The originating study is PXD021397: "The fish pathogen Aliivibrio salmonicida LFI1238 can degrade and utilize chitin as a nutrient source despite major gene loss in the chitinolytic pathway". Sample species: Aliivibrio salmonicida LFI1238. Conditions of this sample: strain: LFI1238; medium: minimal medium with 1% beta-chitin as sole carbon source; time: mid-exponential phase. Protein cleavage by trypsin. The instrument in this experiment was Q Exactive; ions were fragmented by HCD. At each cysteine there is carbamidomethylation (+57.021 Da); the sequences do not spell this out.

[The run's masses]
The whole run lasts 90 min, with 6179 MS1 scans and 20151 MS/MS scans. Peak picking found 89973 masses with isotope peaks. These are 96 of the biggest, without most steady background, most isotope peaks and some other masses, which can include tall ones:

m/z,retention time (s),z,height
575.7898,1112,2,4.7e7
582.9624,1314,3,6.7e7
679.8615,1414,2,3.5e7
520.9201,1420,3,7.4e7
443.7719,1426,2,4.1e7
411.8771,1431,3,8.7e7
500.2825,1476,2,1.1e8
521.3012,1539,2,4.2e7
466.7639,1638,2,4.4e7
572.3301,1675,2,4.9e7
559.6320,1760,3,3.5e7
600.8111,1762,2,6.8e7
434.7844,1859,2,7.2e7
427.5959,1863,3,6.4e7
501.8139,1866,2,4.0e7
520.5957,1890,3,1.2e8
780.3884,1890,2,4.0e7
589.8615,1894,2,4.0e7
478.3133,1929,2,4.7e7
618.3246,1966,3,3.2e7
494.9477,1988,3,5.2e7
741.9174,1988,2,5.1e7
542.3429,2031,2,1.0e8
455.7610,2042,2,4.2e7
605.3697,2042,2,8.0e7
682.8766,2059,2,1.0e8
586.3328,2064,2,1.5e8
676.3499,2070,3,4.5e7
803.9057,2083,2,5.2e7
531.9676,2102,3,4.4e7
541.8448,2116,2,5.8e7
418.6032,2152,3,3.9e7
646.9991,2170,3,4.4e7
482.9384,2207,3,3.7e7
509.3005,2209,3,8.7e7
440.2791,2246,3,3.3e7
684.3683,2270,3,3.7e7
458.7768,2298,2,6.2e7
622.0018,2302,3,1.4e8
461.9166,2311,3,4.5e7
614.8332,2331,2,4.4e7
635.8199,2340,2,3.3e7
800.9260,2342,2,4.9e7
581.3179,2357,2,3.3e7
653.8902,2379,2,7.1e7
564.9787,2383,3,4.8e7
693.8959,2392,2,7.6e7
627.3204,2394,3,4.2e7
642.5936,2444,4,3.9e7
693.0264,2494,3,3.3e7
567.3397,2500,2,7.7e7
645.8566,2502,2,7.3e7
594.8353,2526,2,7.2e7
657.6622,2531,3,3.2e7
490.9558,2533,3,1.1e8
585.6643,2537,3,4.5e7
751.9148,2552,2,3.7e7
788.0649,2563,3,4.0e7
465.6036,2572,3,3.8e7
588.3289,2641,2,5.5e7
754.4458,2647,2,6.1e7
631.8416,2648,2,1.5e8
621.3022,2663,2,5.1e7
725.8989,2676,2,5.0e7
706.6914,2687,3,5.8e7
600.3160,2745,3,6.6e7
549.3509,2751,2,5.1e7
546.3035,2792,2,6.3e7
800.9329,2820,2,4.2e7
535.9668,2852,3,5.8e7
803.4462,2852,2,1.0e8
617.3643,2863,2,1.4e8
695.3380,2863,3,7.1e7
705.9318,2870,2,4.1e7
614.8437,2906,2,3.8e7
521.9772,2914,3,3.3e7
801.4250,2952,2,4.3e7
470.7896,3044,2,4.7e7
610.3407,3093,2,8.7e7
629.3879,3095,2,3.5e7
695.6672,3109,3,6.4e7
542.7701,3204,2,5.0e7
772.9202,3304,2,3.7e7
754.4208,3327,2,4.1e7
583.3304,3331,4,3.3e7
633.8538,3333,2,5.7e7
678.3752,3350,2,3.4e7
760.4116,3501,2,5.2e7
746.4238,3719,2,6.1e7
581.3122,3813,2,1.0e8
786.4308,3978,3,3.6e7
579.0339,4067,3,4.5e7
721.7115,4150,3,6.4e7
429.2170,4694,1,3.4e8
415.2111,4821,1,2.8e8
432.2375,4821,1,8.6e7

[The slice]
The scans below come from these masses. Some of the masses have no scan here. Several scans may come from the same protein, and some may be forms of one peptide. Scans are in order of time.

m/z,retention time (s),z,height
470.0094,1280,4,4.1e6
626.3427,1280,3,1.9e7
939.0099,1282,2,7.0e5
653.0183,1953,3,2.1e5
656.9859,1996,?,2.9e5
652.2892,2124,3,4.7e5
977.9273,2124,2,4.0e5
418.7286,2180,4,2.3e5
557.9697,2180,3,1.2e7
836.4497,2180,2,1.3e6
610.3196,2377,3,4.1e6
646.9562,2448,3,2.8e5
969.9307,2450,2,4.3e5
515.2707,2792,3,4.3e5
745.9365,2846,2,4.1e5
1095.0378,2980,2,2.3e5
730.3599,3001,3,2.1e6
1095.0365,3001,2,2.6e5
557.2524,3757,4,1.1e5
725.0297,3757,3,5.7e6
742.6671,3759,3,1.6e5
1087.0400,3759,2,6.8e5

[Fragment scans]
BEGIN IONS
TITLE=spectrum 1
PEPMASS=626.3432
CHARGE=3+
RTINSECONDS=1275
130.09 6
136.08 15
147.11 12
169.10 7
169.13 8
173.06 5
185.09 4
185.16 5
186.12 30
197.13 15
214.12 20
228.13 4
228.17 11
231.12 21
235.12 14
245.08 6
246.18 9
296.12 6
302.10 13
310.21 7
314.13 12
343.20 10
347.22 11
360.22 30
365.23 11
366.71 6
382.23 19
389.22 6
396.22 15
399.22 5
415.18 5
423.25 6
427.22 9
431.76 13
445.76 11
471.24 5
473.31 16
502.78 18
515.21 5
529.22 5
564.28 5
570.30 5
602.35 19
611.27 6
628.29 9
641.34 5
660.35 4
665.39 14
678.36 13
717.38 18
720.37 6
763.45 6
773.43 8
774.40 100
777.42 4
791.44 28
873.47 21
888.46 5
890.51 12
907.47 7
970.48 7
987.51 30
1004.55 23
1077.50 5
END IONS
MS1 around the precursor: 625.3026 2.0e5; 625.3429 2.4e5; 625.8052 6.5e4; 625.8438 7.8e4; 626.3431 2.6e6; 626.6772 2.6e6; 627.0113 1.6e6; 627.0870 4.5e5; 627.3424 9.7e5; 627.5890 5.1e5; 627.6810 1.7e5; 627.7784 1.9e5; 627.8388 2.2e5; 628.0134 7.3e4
Putative peptide: VKHPSEIVNVGDEINVK (confidence 99%)
Fragment annotation:
- y1-17, 130.09
- y1, 147.11
- int(GD), 173.06
- int(PS), 185.09
- int(VN-28), 186.12
- int(VN), 214.12
- int(IN), 228.13
- b2, 228.17
- int(HP), 235.12
- int(DE), 245.08
- y2, 246.18
- int(PSE-18), 296.12
- int(GDE), 302.10
- int(PSE), 314.13
- y3-17, 343.20
- b3-18, 347.22
- y3, 360.22
- b3, 365.23
- b7^2, 396.22
- int(GDEI), 415.18
- int(PSEI), 427.22
- b8^2, 445.76
- y4, 473.31
- b9^2, 502.78
- y5, 602.35
- b6-18, 660.35
- b6, 678.36
- y6, 717.38
- a7, 763.45
- b7-18, 773.43
- y7, 774.40
- b7, 791.44
- y8, 873.47
- b8, 890.51
- y9-17, 970.48
- y9, 987.51
- b9, 1004.55
Likely co-fragmented peptide: YVHAVAESYGVPVILHTDHAAKK, 4+, precursor 627.09. Ions: b4 471.24, b5 570.30, b6 641.34, y8 907.47, b10 1077.50

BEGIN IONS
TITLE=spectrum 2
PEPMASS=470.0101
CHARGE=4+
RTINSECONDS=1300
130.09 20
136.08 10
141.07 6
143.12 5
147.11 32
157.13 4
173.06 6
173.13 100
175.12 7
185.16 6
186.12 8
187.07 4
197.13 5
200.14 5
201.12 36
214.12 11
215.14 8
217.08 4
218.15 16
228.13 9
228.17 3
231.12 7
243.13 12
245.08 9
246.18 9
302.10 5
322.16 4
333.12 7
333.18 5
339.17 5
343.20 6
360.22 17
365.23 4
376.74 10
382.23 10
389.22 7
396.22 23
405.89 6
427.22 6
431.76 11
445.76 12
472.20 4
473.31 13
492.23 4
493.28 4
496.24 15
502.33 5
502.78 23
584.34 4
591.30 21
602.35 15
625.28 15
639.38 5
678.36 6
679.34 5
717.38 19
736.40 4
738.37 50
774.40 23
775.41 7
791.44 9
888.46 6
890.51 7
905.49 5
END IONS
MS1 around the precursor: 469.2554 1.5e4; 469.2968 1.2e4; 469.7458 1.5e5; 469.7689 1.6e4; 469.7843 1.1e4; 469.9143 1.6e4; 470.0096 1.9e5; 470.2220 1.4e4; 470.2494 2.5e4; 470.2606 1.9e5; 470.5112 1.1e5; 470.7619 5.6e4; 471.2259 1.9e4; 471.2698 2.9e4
The same neutral mass as scan 1, in a different charge state and at about the same time. Recurring here: scan 1's b9^2, y1, y2, y3, y4, y5, y6 and y7.
Putative peptide: VKHPSEIVNVGDEINVK (confidence 99%)
Fragment annotation:
- y1-17, 130.09
- y1, 147.11
- b2, 228.17
- y2, 246.18
- int(GDE), 302.10
- y3-17, 343.20
- y3, 360.22
- b3, 365.23
- b7^2, 396.22
- int(PSEI), 427.22
- b8^2, 445.76
- int(DEIN), 472.20
- y4, 473.31
- b9^2, 502.78
- y5-18, 584.34
- y5, 602.35
- b6, 678.36
- y6, 717.38
- y7, 774.40
- b7, 791.44
- b8, 890.51

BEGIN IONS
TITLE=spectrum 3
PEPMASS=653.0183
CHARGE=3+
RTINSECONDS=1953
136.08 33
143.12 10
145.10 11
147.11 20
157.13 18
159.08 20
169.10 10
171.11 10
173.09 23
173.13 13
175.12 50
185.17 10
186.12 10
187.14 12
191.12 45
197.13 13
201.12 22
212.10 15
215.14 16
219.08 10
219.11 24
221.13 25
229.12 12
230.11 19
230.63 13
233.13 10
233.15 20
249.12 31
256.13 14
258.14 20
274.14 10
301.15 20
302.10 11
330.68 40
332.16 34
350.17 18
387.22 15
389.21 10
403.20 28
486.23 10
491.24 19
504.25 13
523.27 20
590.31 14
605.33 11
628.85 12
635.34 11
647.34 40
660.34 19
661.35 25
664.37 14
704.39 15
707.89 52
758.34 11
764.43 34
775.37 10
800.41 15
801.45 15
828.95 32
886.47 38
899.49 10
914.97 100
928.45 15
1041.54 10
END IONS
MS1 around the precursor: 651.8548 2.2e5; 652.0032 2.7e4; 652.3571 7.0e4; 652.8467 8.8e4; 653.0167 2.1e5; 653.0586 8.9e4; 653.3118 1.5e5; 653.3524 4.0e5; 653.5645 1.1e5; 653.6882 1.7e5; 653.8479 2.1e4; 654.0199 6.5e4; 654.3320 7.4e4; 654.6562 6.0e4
Putative peptide: KGDEISAVVLAVDAERER (confidence 99%)
Fragment annotation:
- int(AV-28), 143.12
- int(SA), 159.08
- b2-17, 169.10
- int(AV), 171.11
- int(IS-28), 173.13
- y1, 175.12
- b2, 186.12
- int(IS), 201.12
- y3^2, 230.63
- int(SAV), 258.14
- b3, 301.15
- int(GDE), 302.10
- y5^2, 330.68
- int(AERE), 486.23
- y11^2, 628.85
- precursor-17^3, 647.34
- y5, 660.34
- y12^2, 664.37
- y13^2, 707.89
- y6-17, 758.34
- y14^2, 764.43
- y6, 775.37
- b8, 800.41
- y15^2, 828.95
- y16^2, 886.47
- b9, 899.49
- y17^2, 914.97
- y8-17, 928.45
- y9-17, 1041.54

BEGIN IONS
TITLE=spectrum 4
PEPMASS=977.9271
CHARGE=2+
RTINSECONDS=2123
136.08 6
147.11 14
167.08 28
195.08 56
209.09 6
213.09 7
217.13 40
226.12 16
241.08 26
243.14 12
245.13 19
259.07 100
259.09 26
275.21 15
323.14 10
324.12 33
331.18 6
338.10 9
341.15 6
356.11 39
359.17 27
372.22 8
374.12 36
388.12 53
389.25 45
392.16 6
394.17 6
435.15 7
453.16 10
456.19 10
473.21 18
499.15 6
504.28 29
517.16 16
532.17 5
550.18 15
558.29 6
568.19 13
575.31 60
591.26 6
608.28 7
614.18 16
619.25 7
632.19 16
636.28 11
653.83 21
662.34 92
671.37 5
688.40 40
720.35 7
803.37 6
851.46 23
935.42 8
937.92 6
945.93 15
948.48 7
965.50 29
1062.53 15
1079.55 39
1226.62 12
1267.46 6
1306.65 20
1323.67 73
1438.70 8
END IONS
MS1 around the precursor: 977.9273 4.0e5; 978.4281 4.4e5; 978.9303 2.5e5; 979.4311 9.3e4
Putative peptide: (pyro)-QM(ox)EEDPFNNYLADNKK (confidence 99%)
Fragment annotation:
- imm(Y), 136.08
- y1, 147.11
- b2-64, 195.08
- int(DP), 213.09
- int(PF-28), 217.13
- int(EE-18), 241.08
- int(NK), 243.14
- int(PF), 245.13
- b2, 259.07
- int(EE), 259.09
- y2, 275.21
- b3-64, 324.12
- int(EED-18), 356.11
- int(PFN), 359.17
- y3-17, 372.22
- int(EED), 374.12
- b3, 388.12
- y3, 389.25
- int(NNY), 392.16
- b4-64, 453.16
- int(PFNN), 473.21
- b4-18, 499.15
- y4, 504.28
- b4, 517.16
- y5-17, 558.29
- b5-64, 568.19
- y5, 575.31
- b5-18, 614.18
- b5, 632.19
- int(PFNNY), 636.28
- y11-17^2, 653.83
- y11^2, 662.34
- y6-17, 671.37
- y6, 688.40
- y7, 851.46
- precursor-64^2, 945.93
- y8-17, 948.48
- y8, 965.50
- y9-17, 1062.53
- y9, 1079.55
- y10, 1226.62
- b10, 1267.46
- y11-17, 1306.65
- y11, 1323.67
- y12, 1438.70

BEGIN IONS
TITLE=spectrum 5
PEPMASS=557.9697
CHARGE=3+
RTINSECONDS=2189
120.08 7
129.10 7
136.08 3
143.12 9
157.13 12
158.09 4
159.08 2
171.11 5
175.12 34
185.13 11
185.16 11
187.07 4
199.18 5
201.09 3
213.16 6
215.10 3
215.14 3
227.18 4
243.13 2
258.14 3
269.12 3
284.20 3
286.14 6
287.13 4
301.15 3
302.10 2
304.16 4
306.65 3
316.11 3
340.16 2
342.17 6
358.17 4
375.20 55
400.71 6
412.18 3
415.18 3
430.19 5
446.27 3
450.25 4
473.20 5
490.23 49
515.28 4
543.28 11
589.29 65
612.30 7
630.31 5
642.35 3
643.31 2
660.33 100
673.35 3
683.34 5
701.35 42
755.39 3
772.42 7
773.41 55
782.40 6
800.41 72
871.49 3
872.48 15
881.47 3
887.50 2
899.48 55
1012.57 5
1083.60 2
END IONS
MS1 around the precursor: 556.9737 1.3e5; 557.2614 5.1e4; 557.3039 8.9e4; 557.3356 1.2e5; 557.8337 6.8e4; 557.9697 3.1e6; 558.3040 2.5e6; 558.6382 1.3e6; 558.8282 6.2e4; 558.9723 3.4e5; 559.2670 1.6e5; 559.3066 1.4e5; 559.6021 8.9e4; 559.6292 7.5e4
Relative to scan 3, the neutral mass is about 285.15 Da lighter. Shared peaks include that scan's b3, b8, b9 and y1. Moved by the same mass: that scan's y5 to 375.20 (y3 here), y6 to 490.23 (y4 here).
Putative peptide: KGDEISAVVLAVDAER (confidence 99%)
Fragment annotation:
- int(AV-28), 143.12
- int(LA-28), 157.13
- y1-17, 158.09
- int(SA), 159.08
- int(AV), 171.11
- y1, 175.12
- int(LA), 185.13
- int(VL-28), 185.16
- int(DA), 187.07
- int(AE), 201.09
- int(VL), 213.16
- int(VD), 215.10
- int(EI-28), 215.14
- int(EI), 243.13
- int(SAV), 258.14
- int(VLA), 284.20
- int(AVD), 286.14
- y2-17, 287.13
- b3, 301.15
- int(GDE), 302.10
- y2, 304.16
- b6-18^2, 306.65
- int(DAE), 316.11
- b7-18^2, 342.17
- y3-17, 358.17
- y3, 375.20
- b8^2, 400.71
- b4-18, 412.18
- int(GDEI), 415.18
- b4, 430.19
- b9^2, 450.25
- y4-17, 473.20
- y4, 490.23
- a5, 515.28
- b5, 543.28
- y5, 589.29
- b6-18, 612.30
- b6, 630.31
- y6-17, 643.31
- y6, 660.33
- a7, 673.35
- b7-18, 683.34
- b7, 701.35
- a8, 772.42
- y7, 773.41
- b8-18, 782.40
- b8, 800.41
- a9, 871.49
- y8, 872.48
- b9-18, 881.47
- b9, 899.48
- b10, 1012.57
- b11, 1083.60

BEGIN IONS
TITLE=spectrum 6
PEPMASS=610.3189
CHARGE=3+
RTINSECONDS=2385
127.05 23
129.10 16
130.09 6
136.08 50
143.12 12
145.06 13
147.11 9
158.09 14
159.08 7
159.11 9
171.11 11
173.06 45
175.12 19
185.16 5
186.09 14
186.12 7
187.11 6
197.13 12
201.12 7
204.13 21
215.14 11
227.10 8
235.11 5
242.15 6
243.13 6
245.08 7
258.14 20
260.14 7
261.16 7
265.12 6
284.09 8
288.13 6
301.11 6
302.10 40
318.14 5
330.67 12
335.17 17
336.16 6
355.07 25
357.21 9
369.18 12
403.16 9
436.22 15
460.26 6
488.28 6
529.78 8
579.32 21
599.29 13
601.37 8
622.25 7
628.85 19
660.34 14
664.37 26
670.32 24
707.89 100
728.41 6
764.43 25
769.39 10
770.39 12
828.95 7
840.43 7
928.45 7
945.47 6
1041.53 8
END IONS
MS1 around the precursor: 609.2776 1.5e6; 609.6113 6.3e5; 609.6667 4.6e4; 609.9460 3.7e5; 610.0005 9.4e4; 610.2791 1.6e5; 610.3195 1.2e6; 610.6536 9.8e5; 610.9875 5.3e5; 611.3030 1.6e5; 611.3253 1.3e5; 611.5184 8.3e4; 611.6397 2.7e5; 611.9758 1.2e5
Relative to scan 3, the neutral mass is about 128.10 Da lighter. Shared peaks include that scan's y1, y5, y5^2, y11^2, y12^2, y13^2, y14^2 and y15^2. Moved by the same mass: that scan's b3 to 173.06 (b2 here).
Putative peptide: GDEISAVVLAVDAERER (confidence 99%)
Fragment annotation:
- int(AV-28), 143.12
- a2, 145.06
- y1-17, 158.09
- int(SA), 159.08
- int(AV), 171.11
- b2, 173.06
- y1, 175.12
- int(IS), 201.12
- int(EI-28), 215.14
- int(EI), 243.13
- int(DE), 245.08
- int(SAV), 258.14
- b3-18, 284.09
- b3, 302.10
- y5^2, 330.67
- int(SAVV), 357.21
- y3, 460.26
- y9^2, 529.78
- y10^2, 579.32
- y11^2, 628.85
- y5, 660.34
- y12^2, 664.37
- y13^2, 707.89
- y14^2, 764.43
- y15^2, 828.95
- y8-17, 928.45
- y8, 945.47
- y9-17, 1041.53
Likely co-fragmented peptide: NADYTGYEAAVAYTMGK, 3+, precursor 608.94. Ions: y1 147.11, b2 186.09, y2 204.13, b3 301.11, y3 335.17, y4 436.22, y5 599.29, b6 622.25, y6 670.32, y7 769.39, y8 840.43

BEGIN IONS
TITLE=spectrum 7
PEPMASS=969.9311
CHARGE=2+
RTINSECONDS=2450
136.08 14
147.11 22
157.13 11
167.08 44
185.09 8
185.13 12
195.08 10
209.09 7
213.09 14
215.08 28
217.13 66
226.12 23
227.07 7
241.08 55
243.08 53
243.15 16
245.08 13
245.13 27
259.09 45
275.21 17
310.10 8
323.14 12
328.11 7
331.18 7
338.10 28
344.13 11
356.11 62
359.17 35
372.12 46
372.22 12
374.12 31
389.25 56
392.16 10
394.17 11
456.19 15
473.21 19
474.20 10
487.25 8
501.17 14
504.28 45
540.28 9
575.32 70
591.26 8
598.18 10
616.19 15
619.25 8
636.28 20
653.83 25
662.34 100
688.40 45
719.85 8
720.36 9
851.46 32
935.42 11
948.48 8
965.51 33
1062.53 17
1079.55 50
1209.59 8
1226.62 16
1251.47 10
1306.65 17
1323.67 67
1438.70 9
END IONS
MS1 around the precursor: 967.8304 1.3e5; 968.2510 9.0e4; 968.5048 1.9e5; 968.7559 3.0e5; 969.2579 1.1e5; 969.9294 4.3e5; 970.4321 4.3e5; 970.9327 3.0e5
Relative to scan 4, this peptide measures about 15.99 Da lighter. Shared peaks include scan 4's y6, y7, y8, y9, y10, y11, y11^2 and y12. Moved by the same mass: that scan's b2 to 243.08, b3 to 372.12, b4 to 501.17, b5 to 616.19, b10 to 1251.47.
Putative peptide: (pyro)-QMEEDPFNNYLADNKK (confidence 99%)
Fragment annotation:
- imm(Y), 136.08
- y1, 147.11
- int(LA-28), 157.13
- int(DP-28), 185.09
- int(LA), 185.13
- int(DP), 213.09
- a2, 215.08
- int(PF-28), 217.13
- int(ED-18), 227.07
- int(EE-18), 241.08
- b2, 243.08
- int(NK), 243.15
- int(ED), 245.08
- int(PF), 245.13
- int(EE), 259.09
- y2, 275.21
- a3, 344.13
- int(EED-18), 356.11
- int(PFN), 359.17
- b3, 372.12
- y3-17, 372.22
- int(EED), 374.12
- y3, 389.25
- int(NNY), 392.16
- int(PFNN), 473.21
- int(DPFN), 474.20
- y4-17, 487.25
- b4, 501.17
- y4, 504.28
- y9^2, 540.28
- y5, 575.32
- b5-18, 598.18
- b5, 616.19
- int(PFNNY), 636.28
- y11-17^2, 653.83
- y11^2, 662.34
- y6, 688.40
- y12^2, 719.85
- y12^2+i, 720.36
- y7, 851.46
- y8-17, 948.48
- y8, 965.51
- y9-17, 1062.53
- y9, 1079.55
- y10-17, 1209.59
- y10, 1226.62
- b10, 1251.47
- y11-17, 1306.65
- y11, 1323.67
- y12, 1438.70

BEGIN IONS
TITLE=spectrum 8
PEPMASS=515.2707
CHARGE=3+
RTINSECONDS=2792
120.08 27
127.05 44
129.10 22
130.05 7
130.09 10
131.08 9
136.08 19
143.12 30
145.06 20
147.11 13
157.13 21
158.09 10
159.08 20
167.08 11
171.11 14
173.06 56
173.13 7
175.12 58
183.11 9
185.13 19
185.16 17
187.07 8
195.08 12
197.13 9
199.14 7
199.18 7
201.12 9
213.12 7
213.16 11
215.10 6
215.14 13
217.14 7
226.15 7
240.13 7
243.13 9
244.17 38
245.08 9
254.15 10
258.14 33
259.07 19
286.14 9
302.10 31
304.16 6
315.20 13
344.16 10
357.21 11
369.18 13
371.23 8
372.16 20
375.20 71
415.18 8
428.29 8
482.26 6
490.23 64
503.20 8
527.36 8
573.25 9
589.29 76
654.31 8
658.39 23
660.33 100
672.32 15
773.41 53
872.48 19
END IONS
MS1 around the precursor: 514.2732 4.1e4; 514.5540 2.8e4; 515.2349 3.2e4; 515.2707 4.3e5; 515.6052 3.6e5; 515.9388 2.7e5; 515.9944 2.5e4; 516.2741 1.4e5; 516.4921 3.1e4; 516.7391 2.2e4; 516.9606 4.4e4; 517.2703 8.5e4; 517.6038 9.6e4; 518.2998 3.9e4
Relative to scan 5, the neutral mass is about 128.10 Da lighter. Recurring here: that scan's y1, y2, y3, y4, y5, y6, y7 and y8. Moved by the same mass: that scan's b3 to 173.06 (b2 here), b4 to 302.10 (b3 here), b5 to 415.18 (b4 here), b7 to 573.25 (b6 here), b8 to 672.32 (b7 here).
Putative peptide: GDEISAVVLAVDAER (confidence 99%)
Fragment annotation:
- int(SA-28), 131.08
- int(AV-28), 143.12
- a2, 145.06
- int(LA-28), 157.13
- y1-17, 158.09
- int(SA), 159.08
- int(AV), 171.11
- b2, 173.06
- int(IS-28), 173.13
- y1, 175.12
- int(IS-18), 183.11
- int(LA), 185.13
- int(VL-28), 185.16
- int(DA), 187.07
- int(VV), 199.14
- int(IS), 201.12
- int(VL), 213.16
- int(VD), 215.10
- int(EI-28), 215.14
- int(SAV-18), 240.13
- int(EI), 243.13
- int(DE), 245.08
- int(SAV), 258.14
- int(AVD), 286.14
- b3, 302.10
- y2, 304.16
- int(SAVV), 357.21
- int(ISAV), 371.23
- y3, 375.20
- b4, 415.18
- y4, 490.23
- b6, 573.25
- y5, 589.29
- b7-18, 654.31
- y6, 660.33
- b7, 672.32
- y7, 773.41
- y8, 872.48

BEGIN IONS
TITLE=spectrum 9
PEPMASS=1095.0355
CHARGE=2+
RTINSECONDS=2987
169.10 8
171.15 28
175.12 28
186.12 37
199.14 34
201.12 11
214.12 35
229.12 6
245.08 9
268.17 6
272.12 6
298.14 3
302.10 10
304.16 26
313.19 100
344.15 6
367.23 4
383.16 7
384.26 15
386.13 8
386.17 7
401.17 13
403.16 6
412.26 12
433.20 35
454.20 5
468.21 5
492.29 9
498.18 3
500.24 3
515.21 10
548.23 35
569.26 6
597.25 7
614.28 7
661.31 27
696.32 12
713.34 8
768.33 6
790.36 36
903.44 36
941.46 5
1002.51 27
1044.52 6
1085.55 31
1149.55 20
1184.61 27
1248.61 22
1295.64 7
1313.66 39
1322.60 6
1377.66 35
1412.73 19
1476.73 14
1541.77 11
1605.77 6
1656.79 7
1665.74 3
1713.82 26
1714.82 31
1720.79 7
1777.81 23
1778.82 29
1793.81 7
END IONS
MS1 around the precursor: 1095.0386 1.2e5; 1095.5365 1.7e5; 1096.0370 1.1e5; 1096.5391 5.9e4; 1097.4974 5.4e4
Putative peptide: VVNVGDEVEVM(ox)VLEIDEER (confidence 99%)
Fragment annotation:
- a2, 171.15
- y1, 175.12
- int(VN-28), 186.12
- b2, 199.14
- int(EV-28), 201.12
- int(VN), 214.12
- int(EV), 229.12
- int(DE), 245.08
- int(VGD), 272.12
- int(GDE), 302.10
- y2, 304.16
- b3, 313.19
- int(DEV), 344.15
- a4, 384.26
- int(NVGD), 386.17
- int(VGDE), 401.17
- b4, 412.26
- y3, 433.20
- y4, 548.23
- y5, 661.31
- b7-17, 696.32
- b7, 713.34
- y6, 790.36
- y7, 903.44
- b9, 941.46
- y8, 1002.51
- y9-64, 1085.55
- y9, 1149.55
- y10-64, 1184.61
- y10, 1248.61
- y11-64, 1313.66
- y11, 1377.66
- y12-64, 1412.73
- y12, 1476.73
- y13-64, 1541.77
- y13, 1605.77
- y14-64, 1656.79
- y15-64, 1713.82
- y15-64+i, 1714.82
- y14, 1720.79
- y15, 1777.81
- y15+i, 1778.82

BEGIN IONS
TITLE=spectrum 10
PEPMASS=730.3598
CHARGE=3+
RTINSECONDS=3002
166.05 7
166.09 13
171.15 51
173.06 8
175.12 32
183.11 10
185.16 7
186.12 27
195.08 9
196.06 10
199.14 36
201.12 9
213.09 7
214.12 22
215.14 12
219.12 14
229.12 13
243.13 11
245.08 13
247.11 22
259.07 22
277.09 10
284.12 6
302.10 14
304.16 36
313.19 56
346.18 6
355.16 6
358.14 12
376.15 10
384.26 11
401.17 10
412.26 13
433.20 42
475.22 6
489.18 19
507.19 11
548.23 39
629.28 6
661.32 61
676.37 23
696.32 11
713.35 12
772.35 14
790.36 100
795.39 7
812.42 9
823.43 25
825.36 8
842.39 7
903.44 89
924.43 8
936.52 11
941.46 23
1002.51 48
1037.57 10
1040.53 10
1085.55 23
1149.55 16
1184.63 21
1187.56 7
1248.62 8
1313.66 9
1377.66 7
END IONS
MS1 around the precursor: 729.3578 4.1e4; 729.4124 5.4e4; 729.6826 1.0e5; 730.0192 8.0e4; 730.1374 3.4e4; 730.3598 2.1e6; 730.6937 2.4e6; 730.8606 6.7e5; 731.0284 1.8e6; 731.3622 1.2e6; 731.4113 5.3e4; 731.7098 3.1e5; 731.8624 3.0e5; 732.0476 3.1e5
The same neutral mass as scan 9, at another charge and at about the same time. Shared peaks include scan 9's y4, y5, y6, y7, y8, y9, y10 and y11.
Putative peptide: VVNVGDEVEVM(ox)VLEIDEER (confidence 99%)
Fragment annotation:
- a2, 171.15
- int(GD), 173.06
- y1, 175.12
- int(VN-28), 186.12
- b2, 199.14
- int(EV-28), 201.12
- int(VN), 214.12
- int(LE-28), 215.14
- int(VM(ox)-28), 219.12
- int(EV), 229.12
- int(LE), 243.13
- int(DE), 245.08
- int(VM(ox)), 247.11
- int(GDE), 302.10
- y2, 304.16
- b3, 313.19
- int(VM(ox)V), 346.18
- int(EVM(ox)-18), 358.14
- int(EVM(ox)), 376.15
- a4, 384.26
- int(VGDE), 401.17
- b4, 412.26
- y3, 433.20
- int(VEVM(ox)), 475.22
- y4, 548.23
- y5, 661.32
- b7-17, 696.32
- b7, 713.35
- y6-18, 772.35
- y6, 790.36
- b8-17, 795.39
- b8, 812.42
- y7, 903.44
- b9-17, 924.43
- b9, 941.46
- y8, 1002.51
- b10, 1040.53
- y9-64, 1085.55
- y9, 1149.55
- b11, 1187.56
- y10, 1248.62
- y11-64, 1313.66
- y11, 1377.66

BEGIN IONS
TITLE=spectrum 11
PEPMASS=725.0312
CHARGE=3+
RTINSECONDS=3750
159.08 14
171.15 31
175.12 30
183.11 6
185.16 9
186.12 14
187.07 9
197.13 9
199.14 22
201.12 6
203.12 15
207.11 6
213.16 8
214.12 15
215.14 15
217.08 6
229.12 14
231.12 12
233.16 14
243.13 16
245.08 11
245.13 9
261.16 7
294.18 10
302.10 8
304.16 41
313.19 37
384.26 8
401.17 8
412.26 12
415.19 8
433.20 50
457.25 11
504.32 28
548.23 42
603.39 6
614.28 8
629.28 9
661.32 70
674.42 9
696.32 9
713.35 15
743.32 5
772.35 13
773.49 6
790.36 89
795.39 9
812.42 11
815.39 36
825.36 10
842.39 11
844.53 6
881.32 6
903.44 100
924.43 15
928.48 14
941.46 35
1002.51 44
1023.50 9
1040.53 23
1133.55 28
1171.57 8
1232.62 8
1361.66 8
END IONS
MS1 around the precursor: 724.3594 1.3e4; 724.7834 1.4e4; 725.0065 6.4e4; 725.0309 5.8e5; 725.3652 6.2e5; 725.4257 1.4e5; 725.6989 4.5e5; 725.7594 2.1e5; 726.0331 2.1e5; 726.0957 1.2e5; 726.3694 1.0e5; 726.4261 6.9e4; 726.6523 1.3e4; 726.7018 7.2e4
Relative to scan 9, the neutral mass is about 15.98 Da lighter. Recurring here: scan 9's y1, y2, y3, y4, y5, y6, y7 and y8. Shifted by that mass: that scan's y9 to 1133.55, y10 to 1232.62, y11 to 1361.66.
Putative peptide: VVNVGDEVEVMVLEIDEER (confidence 99%)
Fragment annotation:
- a2, 171.15
- y1, 175.12
- int(VL-28), 185.16
- int(VN-28), 186.12
- b2, 199.14
- int(EV-28), 201.12
- int(VM-28), 203.12
- int(VL), 213.16
- int(VN), 214.12
- int(LE-28), 215.14
- int(DE-28), 217.08
- int(EV), 229.12
- int(VM), 231.12
- int(LE), 243.13
- int(DE), 245.08
- int(GDE), 302.10
- y2, 304.16
- b3, 313.19
- a4, 384.26
- int(VGDE), 401.17
- b4, 412.26
- y3-18, 415.19
- y3, 433.20
- y4, 548.23
- y5, 661.32
- b7-17, 696.32
- b7, 713.35
- y6-18, 772.35
- y6, 790.36
- y13^2, 795.39
- b8, 812.42
- y7, 903.44
- b9-17, 924.43
- b9, 941.46
- y8, 1002.51
- b10-17, 1023.50
- b10, 1040.53
- y9, 1133.55
- b11, 1171.57
- y10, 1232.62
- y11, 1361.66
Likely co-fragmented peptide: FLTATTAVVGGLGAAAVAVPFIK, 3+, precursor 725.43. Ions: b2 261.16, y4 504.32, y5 603.39, y6 674.42, y7 773.49, y8 844.53

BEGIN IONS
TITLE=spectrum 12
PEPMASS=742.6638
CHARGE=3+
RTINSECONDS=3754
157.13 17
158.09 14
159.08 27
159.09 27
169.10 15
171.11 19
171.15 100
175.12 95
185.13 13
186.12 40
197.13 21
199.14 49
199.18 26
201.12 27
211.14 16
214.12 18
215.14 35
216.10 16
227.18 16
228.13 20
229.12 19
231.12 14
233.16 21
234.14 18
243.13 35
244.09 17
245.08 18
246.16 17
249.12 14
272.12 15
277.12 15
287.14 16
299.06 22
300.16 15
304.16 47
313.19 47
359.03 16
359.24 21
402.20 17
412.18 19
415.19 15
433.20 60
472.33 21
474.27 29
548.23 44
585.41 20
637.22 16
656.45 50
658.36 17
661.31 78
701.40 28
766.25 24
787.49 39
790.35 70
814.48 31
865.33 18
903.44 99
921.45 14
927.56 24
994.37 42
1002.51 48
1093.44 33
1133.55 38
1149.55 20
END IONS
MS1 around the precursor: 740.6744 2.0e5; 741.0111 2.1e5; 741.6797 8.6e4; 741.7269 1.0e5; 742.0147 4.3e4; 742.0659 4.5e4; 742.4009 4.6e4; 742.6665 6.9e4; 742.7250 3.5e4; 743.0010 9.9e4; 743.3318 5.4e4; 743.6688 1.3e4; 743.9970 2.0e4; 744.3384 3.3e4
Relative to scan 11, this peptide measures about 52.90 Da heavier. Recurring here: scan 11's y2, y3, y4, y5, y6, y7, y8 and y9. Moved by the same mass: that scan's b7 to 766.25, b8 to 865.33, b9 to 994.37, b10 to 1093.44.
Putative peptide: VVNVGDEVEVMVLEIDEER, carrying an iron(III) ion in place of three protons (+52.911 Da) at an undetermined site (confidence 90%)
Fragment annotation:
- y1-17, 158.09
- a2, 171.15
- y1, 175.12
- int(VN-28), 186.12
- b2, 199.14
- int(EV-28), 201.12
- int(VN), 214.12
- int(LE-28), 215.14
- int(EV), 229.12
- int(VM), 231.12
- int(LE), 243.13
- int(DE), 245.08
- y2-17, 287.14
- y2, 304.16
- b3, 313.19
- y3-18, 415.19
- y3, 433.20
- y4, 548.23
- b6, 637.22
- y5, 661.31
- b7, 766.25
- y6, 790.35
- b8, 865.33
- y7, 903.44
- b9, 994.37
- y8, 1002.51
- b10, 1093.44
- y9, 1133.55

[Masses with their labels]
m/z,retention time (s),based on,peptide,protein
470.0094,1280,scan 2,VKHPSEIVNVGDEINVK,rpsA
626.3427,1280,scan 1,VKHPSEIVNVGDEINVK,rpsA
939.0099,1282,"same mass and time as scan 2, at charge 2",VKHPSEIVNVGDEINVK,rpsA
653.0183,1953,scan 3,KGDEISAVVLAVDAERER,rpsA
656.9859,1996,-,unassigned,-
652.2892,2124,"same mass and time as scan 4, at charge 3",(pyro)-QM(ox)EEDPFNNYLADNKK,rpsA
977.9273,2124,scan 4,(pyro)-QM(ox)EEDPFNNYLADNKK,rpsA
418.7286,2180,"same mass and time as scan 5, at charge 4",KGDEISAVVLAVDAER,rpsA
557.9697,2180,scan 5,KGDEISAVVLAVDAER,rpsA
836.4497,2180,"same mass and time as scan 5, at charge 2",KGDEISAVVLAVDAER,rpsA
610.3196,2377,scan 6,GDEISAVVLAVDAERER,rpsA
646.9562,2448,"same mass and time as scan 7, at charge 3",(pyro)-QMEEDPFNNYLADNKK,rpsA
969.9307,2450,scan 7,(pyro)-QMEEDPFNNYLADNKK,rpsA
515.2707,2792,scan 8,GDEISAVVLAVDAER,rpsA
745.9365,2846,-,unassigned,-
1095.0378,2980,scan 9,VVNVGDEVEVM(ox)VLEIDEER,rpsA
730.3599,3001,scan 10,VVNVGDEVEVM(ox)VLEIDEER,rpsA
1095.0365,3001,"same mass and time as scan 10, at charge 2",VVNVGDEVEVM(ox)VLEIDEER,rpsA
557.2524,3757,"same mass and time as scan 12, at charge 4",VVNVGDEVEVMVLEIDEER with an iron(III) ion in place of three protons (+52.911 Da) (unlocalised),rpsA
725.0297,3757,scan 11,VVNVGDEVEVMVLEIDEER,rpsA
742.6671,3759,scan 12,VVNVGDEVEVMVLEIDEER with an iron(III) ion in place of three protons (+52.911 Da); the site is not settled,rpsA
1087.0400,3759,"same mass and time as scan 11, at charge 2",VVNVGDEVEVMVLEIDEER,rpsA

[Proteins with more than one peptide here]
- Scans 1, 2, 3, 4, 5, 6, 7, 8, 9, 10, 11 and 12: 7 peptides of 30S ribosomal protein S1 (rpsA, B6EIY0). These scans cover residues 228-244, 321-339, 411-428 and 435-450 of its 557 residues.